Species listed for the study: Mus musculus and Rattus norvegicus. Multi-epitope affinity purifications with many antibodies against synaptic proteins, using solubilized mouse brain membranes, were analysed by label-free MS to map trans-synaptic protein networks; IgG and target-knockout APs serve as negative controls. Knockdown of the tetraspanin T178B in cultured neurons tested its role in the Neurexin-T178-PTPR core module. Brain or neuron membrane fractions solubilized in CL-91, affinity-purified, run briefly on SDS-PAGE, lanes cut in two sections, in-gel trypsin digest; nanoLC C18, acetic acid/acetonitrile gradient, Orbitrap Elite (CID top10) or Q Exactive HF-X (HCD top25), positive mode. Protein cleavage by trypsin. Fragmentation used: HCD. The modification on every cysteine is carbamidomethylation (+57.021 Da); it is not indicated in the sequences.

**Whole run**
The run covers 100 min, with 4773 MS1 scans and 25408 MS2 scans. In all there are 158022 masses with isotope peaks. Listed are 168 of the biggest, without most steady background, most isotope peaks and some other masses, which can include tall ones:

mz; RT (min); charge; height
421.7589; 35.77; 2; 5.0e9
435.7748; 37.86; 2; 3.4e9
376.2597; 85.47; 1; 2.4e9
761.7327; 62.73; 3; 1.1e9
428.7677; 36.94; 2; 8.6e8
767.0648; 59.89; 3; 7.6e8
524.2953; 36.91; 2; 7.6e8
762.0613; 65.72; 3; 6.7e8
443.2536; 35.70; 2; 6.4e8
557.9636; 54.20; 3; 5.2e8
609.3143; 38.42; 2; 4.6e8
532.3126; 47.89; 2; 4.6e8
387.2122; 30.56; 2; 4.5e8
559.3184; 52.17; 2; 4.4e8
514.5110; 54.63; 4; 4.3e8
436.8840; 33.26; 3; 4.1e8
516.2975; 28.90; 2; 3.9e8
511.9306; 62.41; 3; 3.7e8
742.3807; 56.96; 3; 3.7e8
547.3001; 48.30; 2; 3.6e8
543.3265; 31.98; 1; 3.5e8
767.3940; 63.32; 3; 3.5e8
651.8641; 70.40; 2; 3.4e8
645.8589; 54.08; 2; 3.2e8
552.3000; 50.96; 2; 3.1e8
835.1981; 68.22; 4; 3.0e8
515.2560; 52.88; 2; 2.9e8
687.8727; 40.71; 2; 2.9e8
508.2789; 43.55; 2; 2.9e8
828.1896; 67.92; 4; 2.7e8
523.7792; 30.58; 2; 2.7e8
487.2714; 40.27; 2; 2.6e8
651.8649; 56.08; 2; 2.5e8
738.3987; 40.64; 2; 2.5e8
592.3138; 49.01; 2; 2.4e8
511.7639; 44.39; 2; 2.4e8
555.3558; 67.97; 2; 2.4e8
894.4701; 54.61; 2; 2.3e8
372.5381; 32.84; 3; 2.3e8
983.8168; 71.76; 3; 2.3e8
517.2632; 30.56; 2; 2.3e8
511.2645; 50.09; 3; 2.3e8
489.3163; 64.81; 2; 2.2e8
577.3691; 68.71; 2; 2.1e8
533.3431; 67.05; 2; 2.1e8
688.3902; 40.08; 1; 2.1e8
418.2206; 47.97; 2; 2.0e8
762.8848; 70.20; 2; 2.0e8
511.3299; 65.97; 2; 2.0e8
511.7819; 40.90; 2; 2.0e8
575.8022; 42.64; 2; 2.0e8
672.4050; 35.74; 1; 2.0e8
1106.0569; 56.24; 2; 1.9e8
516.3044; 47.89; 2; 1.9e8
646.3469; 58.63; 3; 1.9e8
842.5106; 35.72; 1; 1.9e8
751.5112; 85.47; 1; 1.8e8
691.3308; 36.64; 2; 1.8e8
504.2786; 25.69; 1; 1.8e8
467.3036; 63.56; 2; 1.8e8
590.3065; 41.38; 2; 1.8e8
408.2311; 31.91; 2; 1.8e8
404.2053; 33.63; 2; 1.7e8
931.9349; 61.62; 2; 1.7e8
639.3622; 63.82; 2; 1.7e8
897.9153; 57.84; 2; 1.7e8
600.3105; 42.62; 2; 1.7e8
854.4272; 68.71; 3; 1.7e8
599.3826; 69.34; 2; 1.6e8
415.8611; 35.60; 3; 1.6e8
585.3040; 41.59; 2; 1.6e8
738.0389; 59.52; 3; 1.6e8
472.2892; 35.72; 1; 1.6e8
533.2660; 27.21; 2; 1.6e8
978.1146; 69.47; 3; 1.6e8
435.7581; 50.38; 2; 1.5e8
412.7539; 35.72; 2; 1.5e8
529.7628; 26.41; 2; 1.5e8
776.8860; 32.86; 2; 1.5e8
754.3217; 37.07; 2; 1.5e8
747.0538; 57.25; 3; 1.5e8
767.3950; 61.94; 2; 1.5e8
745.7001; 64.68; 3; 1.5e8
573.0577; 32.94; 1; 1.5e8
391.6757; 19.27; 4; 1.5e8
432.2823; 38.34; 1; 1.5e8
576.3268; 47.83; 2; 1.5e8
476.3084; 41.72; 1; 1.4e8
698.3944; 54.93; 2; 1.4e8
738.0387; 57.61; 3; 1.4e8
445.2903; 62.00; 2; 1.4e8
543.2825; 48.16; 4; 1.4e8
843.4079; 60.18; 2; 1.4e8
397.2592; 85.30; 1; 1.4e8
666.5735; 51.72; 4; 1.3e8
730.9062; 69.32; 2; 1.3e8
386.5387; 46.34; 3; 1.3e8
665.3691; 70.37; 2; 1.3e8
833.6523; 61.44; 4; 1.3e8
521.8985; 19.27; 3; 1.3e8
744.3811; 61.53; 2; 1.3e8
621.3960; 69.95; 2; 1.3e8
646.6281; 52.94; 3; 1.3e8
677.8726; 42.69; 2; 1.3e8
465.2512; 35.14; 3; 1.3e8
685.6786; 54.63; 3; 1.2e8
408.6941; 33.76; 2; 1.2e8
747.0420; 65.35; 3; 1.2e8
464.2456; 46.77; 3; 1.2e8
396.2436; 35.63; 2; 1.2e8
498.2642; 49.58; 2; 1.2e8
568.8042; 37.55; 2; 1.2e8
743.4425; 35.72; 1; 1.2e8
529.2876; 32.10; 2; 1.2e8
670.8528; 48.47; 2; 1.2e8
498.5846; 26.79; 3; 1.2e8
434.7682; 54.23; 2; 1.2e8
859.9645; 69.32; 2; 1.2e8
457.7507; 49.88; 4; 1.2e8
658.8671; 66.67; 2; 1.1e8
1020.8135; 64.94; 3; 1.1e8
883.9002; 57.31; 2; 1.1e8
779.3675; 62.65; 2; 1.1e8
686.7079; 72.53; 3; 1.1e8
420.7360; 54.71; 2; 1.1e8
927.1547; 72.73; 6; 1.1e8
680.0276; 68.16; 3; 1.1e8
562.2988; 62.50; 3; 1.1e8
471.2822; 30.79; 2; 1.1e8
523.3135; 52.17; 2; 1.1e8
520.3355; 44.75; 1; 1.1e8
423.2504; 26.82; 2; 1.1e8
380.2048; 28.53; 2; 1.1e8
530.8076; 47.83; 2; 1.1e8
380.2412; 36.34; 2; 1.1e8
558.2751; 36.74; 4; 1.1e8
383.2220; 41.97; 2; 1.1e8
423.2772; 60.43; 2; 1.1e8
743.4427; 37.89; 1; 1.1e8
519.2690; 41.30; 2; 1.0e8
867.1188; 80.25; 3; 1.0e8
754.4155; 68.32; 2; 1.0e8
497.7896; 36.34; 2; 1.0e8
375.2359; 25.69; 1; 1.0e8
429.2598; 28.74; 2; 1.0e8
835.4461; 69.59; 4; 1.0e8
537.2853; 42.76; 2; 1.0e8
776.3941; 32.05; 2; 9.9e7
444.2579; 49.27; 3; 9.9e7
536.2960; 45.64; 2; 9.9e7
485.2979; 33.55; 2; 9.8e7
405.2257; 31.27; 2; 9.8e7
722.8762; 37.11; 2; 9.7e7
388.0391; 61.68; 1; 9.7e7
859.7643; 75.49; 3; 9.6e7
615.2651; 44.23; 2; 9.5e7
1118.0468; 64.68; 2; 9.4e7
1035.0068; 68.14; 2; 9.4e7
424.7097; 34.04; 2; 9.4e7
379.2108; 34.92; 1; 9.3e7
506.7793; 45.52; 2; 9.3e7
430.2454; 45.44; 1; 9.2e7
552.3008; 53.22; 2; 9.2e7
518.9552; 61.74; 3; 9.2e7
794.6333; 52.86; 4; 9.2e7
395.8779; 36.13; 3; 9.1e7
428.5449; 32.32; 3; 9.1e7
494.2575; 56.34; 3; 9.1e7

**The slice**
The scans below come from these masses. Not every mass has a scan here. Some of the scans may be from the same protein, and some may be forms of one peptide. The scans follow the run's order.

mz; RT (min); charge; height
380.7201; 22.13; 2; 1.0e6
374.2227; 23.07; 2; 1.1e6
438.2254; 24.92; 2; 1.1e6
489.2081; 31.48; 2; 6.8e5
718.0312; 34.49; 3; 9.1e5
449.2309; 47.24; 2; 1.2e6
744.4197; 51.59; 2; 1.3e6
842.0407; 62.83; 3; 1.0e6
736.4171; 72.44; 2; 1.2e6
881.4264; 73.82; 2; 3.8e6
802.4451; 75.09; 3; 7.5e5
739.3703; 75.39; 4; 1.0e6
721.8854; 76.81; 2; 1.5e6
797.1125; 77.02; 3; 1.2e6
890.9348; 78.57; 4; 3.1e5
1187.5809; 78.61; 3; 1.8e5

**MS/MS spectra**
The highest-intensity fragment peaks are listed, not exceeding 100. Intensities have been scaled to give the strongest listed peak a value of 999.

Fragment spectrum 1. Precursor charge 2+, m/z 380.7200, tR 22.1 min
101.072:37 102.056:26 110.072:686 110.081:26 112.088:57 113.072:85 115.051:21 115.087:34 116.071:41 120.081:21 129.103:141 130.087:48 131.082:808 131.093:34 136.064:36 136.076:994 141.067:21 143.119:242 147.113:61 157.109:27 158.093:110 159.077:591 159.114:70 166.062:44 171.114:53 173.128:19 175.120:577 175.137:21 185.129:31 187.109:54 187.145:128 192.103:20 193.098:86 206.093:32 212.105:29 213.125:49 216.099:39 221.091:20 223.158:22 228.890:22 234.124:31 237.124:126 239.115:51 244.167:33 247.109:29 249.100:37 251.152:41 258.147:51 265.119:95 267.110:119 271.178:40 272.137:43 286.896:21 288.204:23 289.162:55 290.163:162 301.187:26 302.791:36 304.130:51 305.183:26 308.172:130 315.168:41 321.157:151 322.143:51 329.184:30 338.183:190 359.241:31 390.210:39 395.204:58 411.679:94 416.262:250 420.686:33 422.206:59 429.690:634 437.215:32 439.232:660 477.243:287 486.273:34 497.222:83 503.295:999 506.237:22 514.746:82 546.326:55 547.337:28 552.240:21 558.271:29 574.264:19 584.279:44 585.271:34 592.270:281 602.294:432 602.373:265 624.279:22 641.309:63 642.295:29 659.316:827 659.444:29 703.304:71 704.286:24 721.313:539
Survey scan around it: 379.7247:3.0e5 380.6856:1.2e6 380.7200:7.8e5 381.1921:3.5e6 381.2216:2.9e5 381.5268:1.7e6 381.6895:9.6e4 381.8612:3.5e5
Candidate sequences:
1) SAVSGAIR | 0.99
Source protein: Protein unc-13 homolog A (Unc13a, Q4KUS2, Mus musculus) (or a close relative)
Peaks accounted for: 112.09 -> imm. R-NH3; 131.08 -> a2; 141.07 -> b2-H2O; 157.11 -> y1-H2O; 158.09 -> y1-NH3; 159.08 -> b2; 175.12 -> y1; 216.10 -> internal SGA; 258.15 -> b3; 271.18 -> y2-NH3; 288.20 -> y2; 315.17 -> internal AVSG; 329.18 -> internal SGAI; 359.24 -> y3; 416.26 -> y4; 486.27 -> y5-NH3; 503.30 -> y5
Likely interfering peptide: LGIHEDSTNR/3 at m/z 381.19, with 171.11 -> b2; 289.16 -> y2; 390.21 -> y3; 477.24 -> y4; 592.27 -> y5; 721.31 -> y6

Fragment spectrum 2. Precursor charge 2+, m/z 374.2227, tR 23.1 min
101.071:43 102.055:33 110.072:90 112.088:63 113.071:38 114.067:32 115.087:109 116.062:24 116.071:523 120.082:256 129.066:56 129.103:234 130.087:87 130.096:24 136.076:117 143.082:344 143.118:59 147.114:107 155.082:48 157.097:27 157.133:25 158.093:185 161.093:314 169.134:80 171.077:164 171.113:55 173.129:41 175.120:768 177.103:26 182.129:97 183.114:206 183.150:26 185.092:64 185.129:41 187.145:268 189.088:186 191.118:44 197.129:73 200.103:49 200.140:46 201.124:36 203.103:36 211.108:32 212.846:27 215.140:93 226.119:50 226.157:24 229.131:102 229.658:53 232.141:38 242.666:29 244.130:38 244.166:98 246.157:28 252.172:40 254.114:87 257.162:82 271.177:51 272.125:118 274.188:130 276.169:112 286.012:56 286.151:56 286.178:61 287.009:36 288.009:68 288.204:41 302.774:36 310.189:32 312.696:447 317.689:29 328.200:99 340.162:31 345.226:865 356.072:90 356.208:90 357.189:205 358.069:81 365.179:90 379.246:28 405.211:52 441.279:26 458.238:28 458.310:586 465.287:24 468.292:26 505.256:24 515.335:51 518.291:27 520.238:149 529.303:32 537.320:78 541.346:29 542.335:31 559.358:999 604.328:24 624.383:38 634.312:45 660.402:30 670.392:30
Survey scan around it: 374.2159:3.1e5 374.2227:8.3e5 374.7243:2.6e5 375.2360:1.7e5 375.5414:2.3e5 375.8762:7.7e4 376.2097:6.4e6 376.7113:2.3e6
Candidate sequences:
1) STTIAVR | 0.99
Source protein: Protein unc-13 homolog A (Unc13a, Q4KUS2, Mus musculus) (or a close relative)
Peaks accounted for: 112.09 -> imm. R-NH3; 143.12 -> internal AV-CO; 157.13 -> internal IA-CO; 158.09 -> y1-NH3; 161.09 -> a2; 171.08 -> b2-H2O; 171.11 -> internal AV; 175.12 -> y1; 185.09 -> internal TT-H2O; 185.13 -> internal IA; 187.15 -> internal TI-CO; 189.09 -> b2; 197.13 -> internal TI-H2O; 203.10 -> internal TT; 215.14 -> internal TI; 229.66 -> y4++; 257.16 -> y2-NH3; 271.18 -> y5-H2O++; 272.13 -> b3-H2O; 274.19 -> y2; 286.18 -> internal TIA; 328.20 -> y3-NH3; 345.23 -> y3; 441.28 -> y4-NH3; 458.31 -> y4; 541.35 -> y5-H2O; 542.34 -> y5-NH3; 559.36 -> y5; 660.40 -> y6

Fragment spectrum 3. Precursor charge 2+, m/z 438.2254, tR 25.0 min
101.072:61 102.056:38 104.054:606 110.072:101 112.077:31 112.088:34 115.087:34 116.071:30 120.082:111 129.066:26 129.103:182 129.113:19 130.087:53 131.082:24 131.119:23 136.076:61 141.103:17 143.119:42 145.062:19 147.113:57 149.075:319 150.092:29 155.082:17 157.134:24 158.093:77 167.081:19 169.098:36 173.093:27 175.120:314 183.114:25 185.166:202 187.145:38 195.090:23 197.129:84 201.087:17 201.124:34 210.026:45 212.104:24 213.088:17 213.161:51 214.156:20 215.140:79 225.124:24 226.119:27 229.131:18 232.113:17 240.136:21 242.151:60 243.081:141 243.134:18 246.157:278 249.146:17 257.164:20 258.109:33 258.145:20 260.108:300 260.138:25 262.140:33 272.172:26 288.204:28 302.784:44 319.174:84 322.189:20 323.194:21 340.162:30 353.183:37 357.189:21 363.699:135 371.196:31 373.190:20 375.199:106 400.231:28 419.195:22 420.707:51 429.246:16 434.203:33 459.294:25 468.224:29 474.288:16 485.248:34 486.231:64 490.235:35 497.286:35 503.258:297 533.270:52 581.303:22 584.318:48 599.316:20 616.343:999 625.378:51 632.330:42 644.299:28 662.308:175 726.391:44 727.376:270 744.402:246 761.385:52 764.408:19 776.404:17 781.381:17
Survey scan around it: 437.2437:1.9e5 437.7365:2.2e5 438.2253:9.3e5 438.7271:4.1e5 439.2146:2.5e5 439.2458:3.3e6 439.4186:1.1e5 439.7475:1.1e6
Candidate sequences:
1) MQLQEAR | 0.99
Source protein: Protein unc-13 homolog A (Unc13a, Q4KUS2, Mus musculus)
Peaks accounted for: 101.07 -> imm. Q; 102.06 -> imm. E; 104.05 -> imm. M; 112.09 -> imm. R-NH3; 129.11 -> imm. R; 158.09 -> y1-NH3; 173.09 -> internal EA-CO; 175.12 -> y1; 201.09 -> internal EA; 214.16 -> internal QL-CO; 229.13 -> y2-NH3; 232.11 -> a2; 242.15 -> internal QL; 243.08 -> b2-NH3; 246.16 -> y2; 258.11 -> internal QE; 260.11 -> b2; 353.18 -> internal LQE-H2O; 357.19 -> y3-H2O; 363.70 -> y6-H2O++; 371.20 -> internal LQE; 373.19 -> b3; 375.20 -> y3; 485.25 -> y4-H2O; 486.23 -> y4-NH3; 503.26 -> y4; 599.32 -> y5-NH3; 616.34 -> y5; 726.39 -> y6-H2O; 727.38 -> y6-NH3; 744.40 -> y6

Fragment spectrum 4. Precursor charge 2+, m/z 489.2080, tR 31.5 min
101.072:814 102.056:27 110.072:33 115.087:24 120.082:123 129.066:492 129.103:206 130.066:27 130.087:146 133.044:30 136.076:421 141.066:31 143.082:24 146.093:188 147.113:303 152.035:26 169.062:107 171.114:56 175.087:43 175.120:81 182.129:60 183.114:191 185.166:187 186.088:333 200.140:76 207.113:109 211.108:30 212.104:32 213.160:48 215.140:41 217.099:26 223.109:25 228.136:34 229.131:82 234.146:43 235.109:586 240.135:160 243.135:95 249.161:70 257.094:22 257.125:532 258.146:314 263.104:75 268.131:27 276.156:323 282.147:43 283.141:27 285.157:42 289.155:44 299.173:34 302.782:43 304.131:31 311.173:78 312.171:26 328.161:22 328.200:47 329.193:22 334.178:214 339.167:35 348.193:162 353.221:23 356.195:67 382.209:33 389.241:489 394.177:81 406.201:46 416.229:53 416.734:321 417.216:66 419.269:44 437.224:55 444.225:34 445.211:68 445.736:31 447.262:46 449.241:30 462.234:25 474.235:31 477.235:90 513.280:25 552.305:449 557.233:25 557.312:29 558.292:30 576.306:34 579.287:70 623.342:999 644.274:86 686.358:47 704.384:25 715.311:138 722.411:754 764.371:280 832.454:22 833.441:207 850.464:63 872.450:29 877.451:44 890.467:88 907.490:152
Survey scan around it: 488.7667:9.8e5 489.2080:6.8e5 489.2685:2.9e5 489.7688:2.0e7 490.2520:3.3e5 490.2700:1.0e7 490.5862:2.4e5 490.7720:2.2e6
Candidate sequences:
1) DFASYCSK | 0.99
Source protein: Protein unc-13 homolog A (Unc13a, Q4KUS2, Mus musculus)
Peaks accounted for: 120.08 -> imm. F; 129.10 -> y1-H2O; 130.09 -> y1-NH3; 133.04 -> imm. C(cam); 136.08 -> imm. Y; 147.11 -> y1; 234.15 -> y2; 235.11 -> a2; 263.10 -> b2; 394.18 -> y3; 644.27 -> y5; 715.31 -> y6
Likely interfering peptide: AGQVAYLEK/2 at m/z 489.77, with 129.07 -> b2; 257.13 -> b3; 276.16 -> y2; 356.20 -> b4; 389.24 -> y3; 552.31 -> y4; 623.34 -> y5; 722.41 -> y6; 907.49 -> y8

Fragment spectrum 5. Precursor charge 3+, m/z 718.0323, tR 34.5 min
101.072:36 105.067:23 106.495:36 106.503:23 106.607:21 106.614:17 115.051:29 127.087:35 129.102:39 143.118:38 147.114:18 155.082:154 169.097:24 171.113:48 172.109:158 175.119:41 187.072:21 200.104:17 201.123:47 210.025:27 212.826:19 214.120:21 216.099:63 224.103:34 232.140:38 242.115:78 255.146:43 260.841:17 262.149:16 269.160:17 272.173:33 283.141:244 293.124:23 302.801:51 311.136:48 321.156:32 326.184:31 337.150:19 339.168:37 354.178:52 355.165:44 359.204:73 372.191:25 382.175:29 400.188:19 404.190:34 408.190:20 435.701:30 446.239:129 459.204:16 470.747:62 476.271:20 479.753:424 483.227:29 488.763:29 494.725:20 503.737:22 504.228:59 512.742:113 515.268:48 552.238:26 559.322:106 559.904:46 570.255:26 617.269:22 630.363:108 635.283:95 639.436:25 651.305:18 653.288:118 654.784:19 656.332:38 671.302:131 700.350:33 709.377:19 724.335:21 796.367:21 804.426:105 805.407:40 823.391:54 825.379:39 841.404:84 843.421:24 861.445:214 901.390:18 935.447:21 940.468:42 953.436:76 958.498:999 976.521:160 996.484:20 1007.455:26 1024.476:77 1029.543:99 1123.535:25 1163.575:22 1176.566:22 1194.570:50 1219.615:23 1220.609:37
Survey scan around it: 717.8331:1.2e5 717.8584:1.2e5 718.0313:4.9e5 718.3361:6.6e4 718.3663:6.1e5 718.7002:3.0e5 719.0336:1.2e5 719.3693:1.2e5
Candidate sequences:
1) VAPGPSSGSTPGQAPGSSALSSPR | 0.99
Source protein: Neuron navigator 1 (Nav1, D4A5I4, Rattus norvegicus)
Peaks accounted for: 101.07 -> imm. Q; 127.09 -> internal PG-CO; 143.12 -> a2; 155.08 -> internal PG; 169.10 -> internal AP; 171.11 -> b2; 172.11 -> internal QA-CO; 175.12 -> y1; 200.10 -> internal QA; 201.12 -> internal LS; 224.10 -> internal GPS-H2O; 242.12 -> internal GPS; 255.15 -> y2-NH3; 272.17 -> y2; 283.14 -> internal PGQ; 339.17 -> internal PGPS; 354.18 -> internal PGQA; 359.20 -> y3; 446.24 -> y4; 470.75 -> y10-H2O++; 479.75 -> y10++; 515.27 -> y11++; 559.32 -> y5; 630.36 -> y6; 656.33 -> y14++; 700.35 -> y7-NH3; 804.43 -> y8; 823.39 -> b10-H2O; 841.40 -> b10; 843.42 -> y9-H2O; 861.45 -> y9; 940.47 -> y10-H2O; 958.50 -> y10; 1029.54 -> y11; 1123.54 -> b13; 1176.57 -> b14-H2O; 1194.57 -> b14

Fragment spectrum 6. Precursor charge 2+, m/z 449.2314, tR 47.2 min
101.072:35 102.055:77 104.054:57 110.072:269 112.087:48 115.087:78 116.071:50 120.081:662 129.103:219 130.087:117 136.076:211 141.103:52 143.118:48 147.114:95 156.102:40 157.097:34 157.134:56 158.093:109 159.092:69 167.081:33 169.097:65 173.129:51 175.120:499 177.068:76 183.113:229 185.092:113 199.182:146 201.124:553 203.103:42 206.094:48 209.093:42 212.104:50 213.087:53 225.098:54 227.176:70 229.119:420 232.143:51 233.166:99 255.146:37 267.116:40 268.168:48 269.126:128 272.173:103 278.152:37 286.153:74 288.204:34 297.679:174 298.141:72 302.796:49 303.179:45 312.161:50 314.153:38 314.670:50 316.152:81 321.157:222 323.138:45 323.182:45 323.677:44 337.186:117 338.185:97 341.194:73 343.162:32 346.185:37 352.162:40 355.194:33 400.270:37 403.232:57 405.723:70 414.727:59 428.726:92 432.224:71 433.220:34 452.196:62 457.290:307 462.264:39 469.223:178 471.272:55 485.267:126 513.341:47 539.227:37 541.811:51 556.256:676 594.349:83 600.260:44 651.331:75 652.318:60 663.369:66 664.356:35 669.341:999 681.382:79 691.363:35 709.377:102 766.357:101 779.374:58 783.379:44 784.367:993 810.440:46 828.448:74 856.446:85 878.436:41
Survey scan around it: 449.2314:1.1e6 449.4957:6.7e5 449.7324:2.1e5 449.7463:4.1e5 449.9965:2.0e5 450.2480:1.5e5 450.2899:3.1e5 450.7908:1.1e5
Candidate sequences:
1) IDLSMYR | 0.99
Source protein: Protein unc-13 homolog A (Unc13a, Q4KUS2, Mus musculus)
Peaks accounted for: 104.05 -> imm. M; 112.09 -> imm. R-NH3; 136.08 -> imm. Y; 158.09 -> y1-NH3; 175.12 -> y1; 201.12 -> a2; 229.12 -> b2; 298.14 -> internal DLS-H2O; 316.15 -> internal DLS; 321.16 -> y2-NH3; 338.19 -> y2; 452.20 -> y3-NH3; 469.22 -> y3; 539.23 -> y4-NH3; 556.26 -> y4; 651.33 -> y5-H2O; 652.32 -> y5-NH3; 669.34 -> y5; 766.36 -> y6-H2O; 784.37 -> y6

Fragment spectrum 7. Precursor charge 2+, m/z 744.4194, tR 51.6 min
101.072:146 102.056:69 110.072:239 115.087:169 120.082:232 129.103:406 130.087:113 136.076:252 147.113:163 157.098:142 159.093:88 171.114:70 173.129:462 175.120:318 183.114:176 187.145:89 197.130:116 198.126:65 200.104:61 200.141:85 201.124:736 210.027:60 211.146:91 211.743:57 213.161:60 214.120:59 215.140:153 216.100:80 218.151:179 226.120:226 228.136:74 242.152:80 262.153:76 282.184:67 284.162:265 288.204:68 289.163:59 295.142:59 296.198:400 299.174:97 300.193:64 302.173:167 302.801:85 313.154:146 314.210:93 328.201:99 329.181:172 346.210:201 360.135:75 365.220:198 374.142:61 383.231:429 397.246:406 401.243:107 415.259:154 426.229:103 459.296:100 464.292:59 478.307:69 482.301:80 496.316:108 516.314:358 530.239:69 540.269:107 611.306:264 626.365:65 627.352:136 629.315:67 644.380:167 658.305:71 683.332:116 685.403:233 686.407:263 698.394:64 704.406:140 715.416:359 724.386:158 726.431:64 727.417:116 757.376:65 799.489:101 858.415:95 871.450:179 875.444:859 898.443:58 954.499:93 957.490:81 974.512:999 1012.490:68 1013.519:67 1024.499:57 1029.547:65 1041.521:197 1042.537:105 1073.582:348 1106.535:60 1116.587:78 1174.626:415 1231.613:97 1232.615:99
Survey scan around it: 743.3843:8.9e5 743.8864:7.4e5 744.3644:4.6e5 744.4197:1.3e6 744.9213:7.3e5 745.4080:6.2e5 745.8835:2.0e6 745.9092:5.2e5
Candidate sequences:
1) ISITVVCAQGLQAK | 0.99
Source protein: Protein unc-13 homolog A (Unc13a, Q4KUS2, Mus musculus)
Peaks accounted for: 101.07 -> imm. Q; 129.10 -> y1-H2O; 130.09 -> y1-NH3; 147.11 -> y1; 171.11 -> internal GL; 173.13 -> a2; 183.11 -> b2-H2O; 187.15 -> internal IT-CO; 197.13 -> internal IT-H2O; 200.10 -> internal AQ; 200.14 -> y2-H2O; 201.12 -> b2; 215.14 -> internal IT; 218.15 -> y2; 242.15 -> internal LQ; 282.18 -> internal TVV-H2O; 284.16 -> internal SIT-H2O; 296.20 -> b3-H2O; 299.17 -> internal QGL; 300.19 -> internal TVV; 302.17 -> internal SIT; 314.21 -> b3; 328.20 -> y3-H2O; 329.18 -> y3-NH3; 346.21 -> y3; 360.14 -> internal CAQ; 397.25 -> b4-H2O; 401.24 -> internal SITV; 415.26 -> b4; 459.30 -> y4; 496.32 -> b5-H2O; 516.31 -> y5; 627.35 -> y6-NH3; 644.38 -> y6; 698.39 -> y7-NH3; 715.42 -> y7; 858.42 -> y8-NH3; 875.44 -> y8; 954.50 -> b9-H2O; 957.49 -> y9-NH3; 974.51 -> y9; 1029.55 -> b10; 1073.58 -> y10; 1174.63 -> y11

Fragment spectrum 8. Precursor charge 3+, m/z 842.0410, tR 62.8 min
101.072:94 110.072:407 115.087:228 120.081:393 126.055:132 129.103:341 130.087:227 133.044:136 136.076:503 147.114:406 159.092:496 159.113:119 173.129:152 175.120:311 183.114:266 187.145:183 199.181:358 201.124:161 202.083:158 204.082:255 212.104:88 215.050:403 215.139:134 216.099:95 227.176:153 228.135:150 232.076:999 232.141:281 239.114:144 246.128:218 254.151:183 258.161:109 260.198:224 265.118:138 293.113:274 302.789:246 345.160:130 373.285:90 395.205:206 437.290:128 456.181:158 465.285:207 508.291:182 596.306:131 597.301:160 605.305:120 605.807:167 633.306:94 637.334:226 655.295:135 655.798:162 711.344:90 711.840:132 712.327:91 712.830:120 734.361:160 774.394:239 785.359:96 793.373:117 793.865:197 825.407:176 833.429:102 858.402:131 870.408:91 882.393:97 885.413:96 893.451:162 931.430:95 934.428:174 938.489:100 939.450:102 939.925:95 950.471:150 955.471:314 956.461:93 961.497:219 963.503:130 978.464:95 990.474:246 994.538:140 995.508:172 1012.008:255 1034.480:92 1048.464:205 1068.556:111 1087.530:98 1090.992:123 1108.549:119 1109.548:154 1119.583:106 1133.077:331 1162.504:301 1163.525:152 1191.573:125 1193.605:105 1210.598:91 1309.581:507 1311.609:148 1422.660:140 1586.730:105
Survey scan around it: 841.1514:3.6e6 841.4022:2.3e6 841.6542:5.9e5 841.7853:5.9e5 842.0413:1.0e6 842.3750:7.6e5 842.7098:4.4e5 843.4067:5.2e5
Candidate sequences:
1) ACLNSTYEYIFNNCHELYGR | 0.99
Source protein: Protein unc-13 homolog A (Unc13a, Q4KUS2, Mus musculus)
Peaks accounted for: 110.07 -> imm. H; 120.08 -> imm. F; 133.04 -> imm. C(cam); 136.08 -> imm. Y; 175.12 -> y1; 204.08 -> a2; 232.08 -> b2; 232.14 -> y2; 345.16 -> b3; 395.21 -> y3; 456.18 -> internal YEY; 508.29 -> y4; 637.33 -> y5; 655.30 -> y10++; 655.80 -> y10++ M+1; 711.84 -> y11++; 774.39 -> y6; 793.37 -> y12++; 934.43 -> y7; 1048.46 -> y8; 1162.50 -> y9; 1309.58 -> y10; 1422.66 -> y11

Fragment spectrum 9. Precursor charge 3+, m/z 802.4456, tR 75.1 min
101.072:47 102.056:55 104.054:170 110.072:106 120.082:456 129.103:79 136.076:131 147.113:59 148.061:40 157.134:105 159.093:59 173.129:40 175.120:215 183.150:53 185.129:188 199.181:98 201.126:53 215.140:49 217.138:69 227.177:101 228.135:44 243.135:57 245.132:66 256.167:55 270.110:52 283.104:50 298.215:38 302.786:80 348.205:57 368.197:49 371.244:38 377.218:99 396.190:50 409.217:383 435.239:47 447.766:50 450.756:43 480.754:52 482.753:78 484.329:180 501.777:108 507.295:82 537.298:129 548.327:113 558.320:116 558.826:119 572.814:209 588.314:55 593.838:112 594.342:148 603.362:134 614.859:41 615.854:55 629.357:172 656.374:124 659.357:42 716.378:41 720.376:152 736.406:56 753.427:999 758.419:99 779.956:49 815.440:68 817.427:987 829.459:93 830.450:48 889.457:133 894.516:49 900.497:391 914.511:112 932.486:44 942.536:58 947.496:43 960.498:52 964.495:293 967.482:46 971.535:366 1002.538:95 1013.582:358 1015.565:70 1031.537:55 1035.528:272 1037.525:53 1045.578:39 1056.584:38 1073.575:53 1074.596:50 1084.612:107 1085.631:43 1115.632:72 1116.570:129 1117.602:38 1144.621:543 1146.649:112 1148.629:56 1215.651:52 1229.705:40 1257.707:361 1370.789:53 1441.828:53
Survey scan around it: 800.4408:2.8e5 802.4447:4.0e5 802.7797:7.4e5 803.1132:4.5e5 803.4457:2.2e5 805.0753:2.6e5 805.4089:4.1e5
Candidate sequences:
1) LAAPIHPDVVMLIAFPGDILM[+15.9949]R | 0.99
Source protein: Excitatory amino acid transporter 2 (Slc1a2, P31596, Rattus norvegicus)
Peaks accounted for: 104.05 -> imm. M; 110.07 -> imm. H; 120.08 -> imm. F; 157.13 -> a2; 175.12 -> y1; 185.13 -> b2; 199.18 -> internal LI-CO; 217.14 -> internal ML-CO; 227.18 -> internal LI; 245.13 -> internal ML; 256.17 -> b3; 270.11 -> internal PGD; 298.22 -> internal LIA; 348.21 -> internal PIH; 371.24 -> y3-CH4SO; 377.22 -> y7-CH4SO++; 409.22 -> y7++; 435.24 -> y3; 482.75 -> y8++; 484.33 -> y4-CH4SO; 507.30 -> b10++; 548.33 -> y4; 572.81 -> b11++; 603.36 -> b6; 629.36 -> b12++; 656.37 -> y6-CH4SO; 659.36 -> internal PIHPDV; 720.38 -> y6; 753.43 -> y7-CH4SO; 815.44 -> b8; 817.43 -> y7; 900.50 -> y8-CH4SO; 914.51 -> b9; 964.50 -> y8; 971.54 -> y9-CH4SO; 1013.58 -> b10; 1035.53 -> y9; 1084.61 -> y10-CH4SO; 1144.62 -> b11; 1229.71 -> a12; 1257.71 -> b12; 1370.79 -> b13; 1441.83 -> b14

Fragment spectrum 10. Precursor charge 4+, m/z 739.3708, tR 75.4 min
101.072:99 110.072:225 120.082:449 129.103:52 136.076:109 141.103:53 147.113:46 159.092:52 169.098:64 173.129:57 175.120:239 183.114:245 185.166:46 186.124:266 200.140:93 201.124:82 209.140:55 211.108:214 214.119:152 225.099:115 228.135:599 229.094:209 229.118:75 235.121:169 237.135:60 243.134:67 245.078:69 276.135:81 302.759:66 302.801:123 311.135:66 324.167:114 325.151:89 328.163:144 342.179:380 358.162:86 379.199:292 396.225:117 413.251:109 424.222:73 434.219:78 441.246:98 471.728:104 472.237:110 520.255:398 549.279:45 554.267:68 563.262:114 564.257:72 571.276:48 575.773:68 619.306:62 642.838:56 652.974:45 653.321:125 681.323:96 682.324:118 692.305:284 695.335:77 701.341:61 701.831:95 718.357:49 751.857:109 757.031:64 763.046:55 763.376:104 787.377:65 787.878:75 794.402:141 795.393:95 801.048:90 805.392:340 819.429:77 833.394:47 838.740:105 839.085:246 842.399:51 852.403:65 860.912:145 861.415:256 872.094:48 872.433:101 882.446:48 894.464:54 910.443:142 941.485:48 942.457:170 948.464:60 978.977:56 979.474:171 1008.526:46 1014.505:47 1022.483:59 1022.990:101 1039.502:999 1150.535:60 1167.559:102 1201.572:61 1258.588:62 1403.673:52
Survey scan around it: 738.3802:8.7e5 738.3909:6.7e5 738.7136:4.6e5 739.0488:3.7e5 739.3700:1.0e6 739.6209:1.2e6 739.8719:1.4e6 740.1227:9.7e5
Candidate sequences:
1) LNNVLDELSHVFATSFQPHIEECVR | 0.99
Source protein: Protein unc-13 homolog A (Unc13a, Q4KUS2, Mus musculus)
Peaks accounted for: 101.07 -> imm. Q; 110.07 -> imm. H; 120.08 -> imm. F; 173.13 -> internal LS-CO; 175.12 -> y1; 183.11 -> internal LS-H2O; 186.12 -> internal NV-CO; 200.14 -> a2; 201.12 -> internal LS; 209.14 -> internal HV-CO; 211.11 -> b2-NH3; 214.12 -> internal NV; 225.10 -> internal SH; 228.14 -> b2; 229.09 -> internal NN; 229.12 -> internal LD; 235.12 -> internal PH; 237.14 -> internal HV; 243.13 -> internal EL; 245.08 -> internal DE; 276.14 -> internal FQ; 324.17 -> b3-H2O; 325.15 -> b3-NH3; 328.16 -> internal NNV; 342.18 -> b3; 358.16 -> internal LDE; 413.25 -> a4; 424.22 -> b4-NH3; 434.22 -> y3; 441.25 -> b4; 471.73 -> y7++; 520.26 -> y8++; 563.26 -> y4; 575.77 -> y9-NH3++; 692.31 -> y5; 701.34 -> y11++; 751.86 -> y12++; 787.38 -> y13++; 787.88 -> y13++ M+1; 801.05 -> y20+++; 805.39 -> y6; 838.74 -> y21+++; 852.40 -> y14-NH3++; 860.91 -> y14++; 861.42 -> y14++ M+1; 910.44 -> y15++; 942.46 -> y7; 978.98 -> y16++; 1022.48 -> y17++; 1022.99 -> y17++ M+1; 1039.50 -> y8; 1150.54 -> y9-NH3; 1167.56 -> y9

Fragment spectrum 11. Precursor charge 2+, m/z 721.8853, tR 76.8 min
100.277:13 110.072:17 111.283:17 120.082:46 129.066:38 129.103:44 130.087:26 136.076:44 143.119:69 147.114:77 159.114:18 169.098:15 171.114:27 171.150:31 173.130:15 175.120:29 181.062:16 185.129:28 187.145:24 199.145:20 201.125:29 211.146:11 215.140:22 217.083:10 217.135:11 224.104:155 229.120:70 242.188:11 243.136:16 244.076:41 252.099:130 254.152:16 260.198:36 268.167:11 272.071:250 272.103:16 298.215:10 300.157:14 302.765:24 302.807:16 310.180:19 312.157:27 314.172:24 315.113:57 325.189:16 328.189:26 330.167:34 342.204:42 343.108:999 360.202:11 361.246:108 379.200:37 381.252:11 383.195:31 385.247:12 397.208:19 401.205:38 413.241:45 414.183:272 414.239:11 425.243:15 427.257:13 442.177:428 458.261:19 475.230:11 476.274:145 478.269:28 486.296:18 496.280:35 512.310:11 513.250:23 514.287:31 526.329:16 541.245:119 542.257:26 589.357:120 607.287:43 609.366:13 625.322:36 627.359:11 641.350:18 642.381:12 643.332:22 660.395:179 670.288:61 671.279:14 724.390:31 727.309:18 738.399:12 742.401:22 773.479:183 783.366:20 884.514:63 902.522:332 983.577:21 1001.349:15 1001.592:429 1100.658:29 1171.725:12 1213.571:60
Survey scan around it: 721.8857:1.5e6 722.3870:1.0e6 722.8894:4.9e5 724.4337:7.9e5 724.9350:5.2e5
Candidate sequences:
1) [-17.0265]-QCAVVELALDTIK | 0.99
Source protein: Protein unc-13 homolog A (Unc13a, Q4KUS2, Mus musculus)
Peaks accounted for: 129.10 -> y1-H2O; 130.09 -> y1-NH3; 143.12 -> internal AV-CO; 147.11 -> y1; 171.11 -> internal AV; 171.15 -> internal VV-CO; 185.13 -> internal LA; 187.15 -> internal TI-CO; 199.15 -> internal VV; 201.13 -> internal VE-CO; 215.14 -> internal TI; 217.08 -> internal DT; 229.12 -> internal VE; 242.19 -> y2-H2O; 243.14 -> internal EL; 244.08 -> a2; 260.20 -> y2; 272.07 -> b2; 298.22 -> internal LAL; 300.16 -> internal ALD; 310.18 -> internal VVE-H2O; 312.16 -> internal LDT-H2O; 314.17 -> internal ELA; 315.11 -> a3; 328.19 -> internal VVE; 330.17 -> internal LDT; 342.20 -> internal VEL; 343.11 -> b3; 361.25 -> y3; 401.21 -> internal ALDT; 413.24 -> internal VELA; 414.18 -> a4; 427.26 -> internal ELAL; 442.18 -> b4; 458.26 -> y4-H2O; 476.27 -> y4; 513.25 -> a5; 541.25 -> b5; 589.36 -> y5; 642.38 -> y6-H2O; 660.40 -> y6; 670.29 -> b6; 773.48 -> y7; 783.37 -> b7; 884.51 -> y8-H2O; 902.52 -> y8; 983.58 -> y9-H2O; 1001.59 -> y9; 1100.66 -> y10

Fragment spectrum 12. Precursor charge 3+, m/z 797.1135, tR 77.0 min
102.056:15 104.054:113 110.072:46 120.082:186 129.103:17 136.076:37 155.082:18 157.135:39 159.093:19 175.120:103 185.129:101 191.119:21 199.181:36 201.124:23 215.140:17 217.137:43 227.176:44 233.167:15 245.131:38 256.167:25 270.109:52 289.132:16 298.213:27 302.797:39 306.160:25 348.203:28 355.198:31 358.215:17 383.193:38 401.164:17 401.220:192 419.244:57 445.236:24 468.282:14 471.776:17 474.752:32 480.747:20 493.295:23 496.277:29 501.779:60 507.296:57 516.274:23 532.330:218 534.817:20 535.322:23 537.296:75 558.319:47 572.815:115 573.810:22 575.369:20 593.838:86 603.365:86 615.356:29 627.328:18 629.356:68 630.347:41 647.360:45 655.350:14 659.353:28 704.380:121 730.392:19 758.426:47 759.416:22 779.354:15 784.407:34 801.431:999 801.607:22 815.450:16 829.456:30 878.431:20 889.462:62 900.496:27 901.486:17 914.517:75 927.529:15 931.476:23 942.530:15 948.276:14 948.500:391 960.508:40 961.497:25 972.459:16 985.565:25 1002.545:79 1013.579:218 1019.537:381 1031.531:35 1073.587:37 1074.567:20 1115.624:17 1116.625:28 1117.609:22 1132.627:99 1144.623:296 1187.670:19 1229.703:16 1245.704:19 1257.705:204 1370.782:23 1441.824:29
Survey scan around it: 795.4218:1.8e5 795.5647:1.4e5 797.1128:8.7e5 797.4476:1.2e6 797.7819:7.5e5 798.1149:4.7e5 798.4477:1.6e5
Against scan 9, the neutral mass is about 16.00 Da lighter. Shared peaks include scan 9's b10++, b11, b11++, b12, b12++, b13, b14 and y1. Shifted by that mass, divided by the ion's charge: scan 9's y3 to 419.24, y4 to 532.33, y6 to 704.38, y7 to 801.43, y7++ to 401.22.
Candidate sequences:
1) LAAPIHPDVVMLIAFPGDILMR | 0.99
Source protein: Excitatory amino acid transporter 2 (Slc1a2, P31596, Rattus norvegicus)
Peaks accounted for: 104.05 -> imm. M; 110.07 -> imm. H; 120.08 -> imm. F; 155.08 -> internal PG; 157.14 -> a2; 175.12 -> y1; 185.13 -> b2; 199.18 -> internal LI-CO; 217.14 -> internal ML-CO; 227.18 -> internal LI; 245.13 -> internal ML; 256.17 -> b3; 270.11 -> internal PGD; 289.13 -> y2-NH3; 298.21 -> internal LIA; 306.16 -> y2; 348.20 -> internal PIH; 358.22 -> internal MLI; 383.19 -> internal PGDI; 401.22 -> y7++; 419.24 -> y3; 474.75 -> y8++; 496.28 -> internal PGDIL; 507.30 -> b10++; 532.33 -> y4; 572.82 -> b11++; 575.37 -> a6; 603.37 -> b6; 629.36 -> b12++; 647.36 -> y5; 655.35 -> internal PDVVML; 659.35 -> internal PIHPDV; 704.38 -> y6; 759.42 -> y21+++; 784.41 -> y7-NH3; 801.43 -> y7; 815.45 -> b8; 914.52 -> b9; 931.48 -> y8-NH3; 948.50 -> y8; 1013.58 -> b10; 1019.54 -> y9; 1116.63 -> a11; 1132.63 -> y10; 1144.62 -> b11; 1245.70 -> y11; 1257.71 -> b12; 1370.78 -> b13; 1441.82 -> b14

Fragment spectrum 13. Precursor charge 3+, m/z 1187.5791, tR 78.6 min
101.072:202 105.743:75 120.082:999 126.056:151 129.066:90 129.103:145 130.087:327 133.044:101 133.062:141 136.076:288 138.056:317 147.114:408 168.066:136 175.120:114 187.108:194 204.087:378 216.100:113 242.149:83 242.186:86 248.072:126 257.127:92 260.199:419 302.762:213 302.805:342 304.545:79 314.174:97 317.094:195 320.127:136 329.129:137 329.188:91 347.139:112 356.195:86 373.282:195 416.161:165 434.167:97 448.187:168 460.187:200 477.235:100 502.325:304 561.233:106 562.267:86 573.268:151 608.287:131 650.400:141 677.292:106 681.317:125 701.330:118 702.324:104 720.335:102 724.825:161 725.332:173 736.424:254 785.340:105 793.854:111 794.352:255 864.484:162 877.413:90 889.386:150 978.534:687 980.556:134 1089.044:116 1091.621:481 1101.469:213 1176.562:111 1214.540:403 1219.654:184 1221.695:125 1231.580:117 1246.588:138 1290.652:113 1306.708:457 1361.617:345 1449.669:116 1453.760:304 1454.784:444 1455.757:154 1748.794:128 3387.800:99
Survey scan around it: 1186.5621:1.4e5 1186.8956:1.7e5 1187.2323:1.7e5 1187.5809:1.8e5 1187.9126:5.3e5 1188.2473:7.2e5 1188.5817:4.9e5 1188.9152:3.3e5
Candidate sequences:
1) DGFQQTSEHALFSCSVVDVFSQLNQSFEIIK | 0.99
Source protein: Protein unc-13 homolog A (Unc13a, Q4KUS2, Mus musculus)
Peaks accounted for: 101.07 -> imm. Q; 120.08 -> imm. F; 129.10 -> y1-H2O; 130.09 -> y1-NH3; 133.04 -> imm. C(cam); 147.11 -> y1; 187.11 -> internal SV; 216.10 -> internal SQ; 242.15 -> internal QL; 242.19 -> y2-H2O; 248.07 -> internal SC; 257.13 -> internal QQ; 260.20 -> y2; 314.17 -> internal VVD; 320.13 -> b3; 329.13 -> internal CSV-H2O; 347.14 -> internal CSV; 356.20 -> internal QLN; 373.28 -> y3; 448.19 -> b4; 477.24 -> internal SFEI; 502.33 -> y4; 677.29 -> b6; 681.32 -> b12++; 724.83 -> b13++; 725.33 -> b13++ M+1; 736.42 -> y6; 864.48 -> y7; 889.39 -> b16-NH3++; 978.53 -> y8; 1091.62 -> y9; 1101.47 -> b10; 1214.54 -> b11; 1219.65 -> y10; 1306.71 -> y11; 1361.62 -> b12; 1453.76 -> y12

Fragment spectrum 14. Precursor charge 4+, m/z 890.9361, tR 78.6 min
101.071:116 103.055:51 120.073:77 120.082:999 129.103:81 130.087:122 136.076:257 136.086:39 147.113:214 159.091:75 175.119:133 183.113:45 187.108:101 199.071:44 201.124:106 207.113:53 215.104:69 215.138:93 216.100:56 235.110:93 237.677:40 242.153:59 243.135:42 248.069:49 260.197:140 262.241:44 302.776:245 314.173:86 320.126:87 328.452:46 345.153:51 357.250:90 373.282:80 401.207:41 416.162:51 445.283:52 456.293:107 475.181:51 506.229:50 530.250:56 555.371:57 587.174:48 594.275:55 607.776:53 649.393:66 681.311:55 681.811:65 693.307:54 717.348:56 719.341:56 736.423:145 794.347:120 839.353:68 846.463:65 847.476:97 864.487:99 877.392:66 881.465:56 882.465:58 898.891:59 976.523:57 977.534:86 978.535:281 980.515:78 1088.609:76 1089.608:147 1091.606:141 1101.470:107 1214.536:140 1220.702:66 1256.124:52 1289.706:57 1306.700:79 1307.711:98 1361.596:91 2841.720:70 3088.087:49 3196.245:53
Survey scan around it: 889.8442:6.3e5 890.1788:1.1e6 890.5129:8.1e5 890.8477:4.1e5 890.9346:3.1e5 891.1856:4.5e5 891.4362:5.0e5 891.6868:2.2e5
Same neutral mass as scan 13, at another charge and at about the same time. Shared peaks include that scan's y1, y2, y3, y6, y7, y8, y9 and y11.
Candidate sequences:
1) DGFQQTSEHALFSCSVVDVFSQLNQSFEIIK | 0.90
Source protein: Protein unc-13 homolog A (Unc13a, Q4KUS2, Mus musculus)
Peaks accounted for: 101.07 -> imm. Q; 120.08 -> imm. F; 129.10 -> y1-H2O; 130.09 -> y1-NH3; 147.11 -> y1; 187.11 -> internal SV; 207.11 -> internal FS-CO; 215.10 -> internal VD; 215.14 -> internal EI-CO; 216.10 -> internal SQ; 235.11 -> internal FS; 242.15 -> internal QL; 243.14 -> internal EI; 248.07 -> internal SC; 260.20 -> y2; 314.17 -> internal VVD; 320.13 -> b3; 373.28 -> y3; 401.21 -> internal SVVD; 607.78 -> b11++; 649.39 -> y5; 681.31 -> b12++; 681.81 -> b12++ M+1; 736.42 -> y6; 839.35 -> b15-H2O++; 846.46 -> y7-H2O; 864.49 -> y7; 978.54 -> y8; 1091.61 -> y9; 1101.47 -> b10; 1214.54 -> b11; 1306.70 -> y11; 1307.71 -> y11 M+1; 1361.60 -> b12

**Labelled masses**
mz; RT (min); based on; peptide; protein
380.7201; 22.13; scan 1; SAVSGAIR; Unc13a (or a close relative)
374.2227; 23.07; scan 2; STTIAVR; Unc13a (or a close relative)
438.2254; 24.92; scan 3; MQLQEAR; Unc13a
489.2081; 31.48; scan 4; DFASYCSK; Unc13a
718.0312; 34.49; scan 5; VAPGPSSGSTPGQAPGSSALSSPR; Nav1
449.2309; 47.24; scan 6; IDLSMYR; Unc13a
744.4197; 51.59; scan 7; ISITVVCAQGLQAK; Unc13a
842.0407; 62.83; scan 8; ACLNSTYEYIFNNCHELYGR; Unc13a
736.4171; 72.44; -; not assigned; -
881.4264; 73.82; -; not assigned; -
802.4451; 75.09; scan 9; LAAPIHPDVVMLIAFPGDILM[+15.9949]R; Slc1a2
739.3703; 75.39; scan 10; LNNVLDELSHVFATSFQPHIEECVR; Unc13a
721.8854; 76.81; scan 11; [-17.0265]-QCAVVELALDTIK; Unc13a
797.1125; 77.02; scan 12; LAAPIHPDVVMLIAFPGDILMR; Slc1a2
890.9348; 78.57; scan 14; DGFQQTSEHALFSCSVVDVFSQLNQSFEIIK; Unc13a
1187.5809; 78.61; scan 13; DGFQQTSEHALFSCSVVDVFSQLNQSFEIIK; Unc13a

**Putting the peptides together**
- Scans 1, 2, 3, 4, 6, 7, 8, 10, 11, 13 and 14: 10 peptides of Protein unc-13 homolog A (Unc13a, Q4KUS2, Mus musculus). These scans cover residues 33-39, 469-475, 687-700, 801-808, 955-961, 1011-1030, 1183-1213, 1248-1255, 1302-1326 and 1467-1479 of its 1712 residues. 2 of the peptides could also come from a close relative.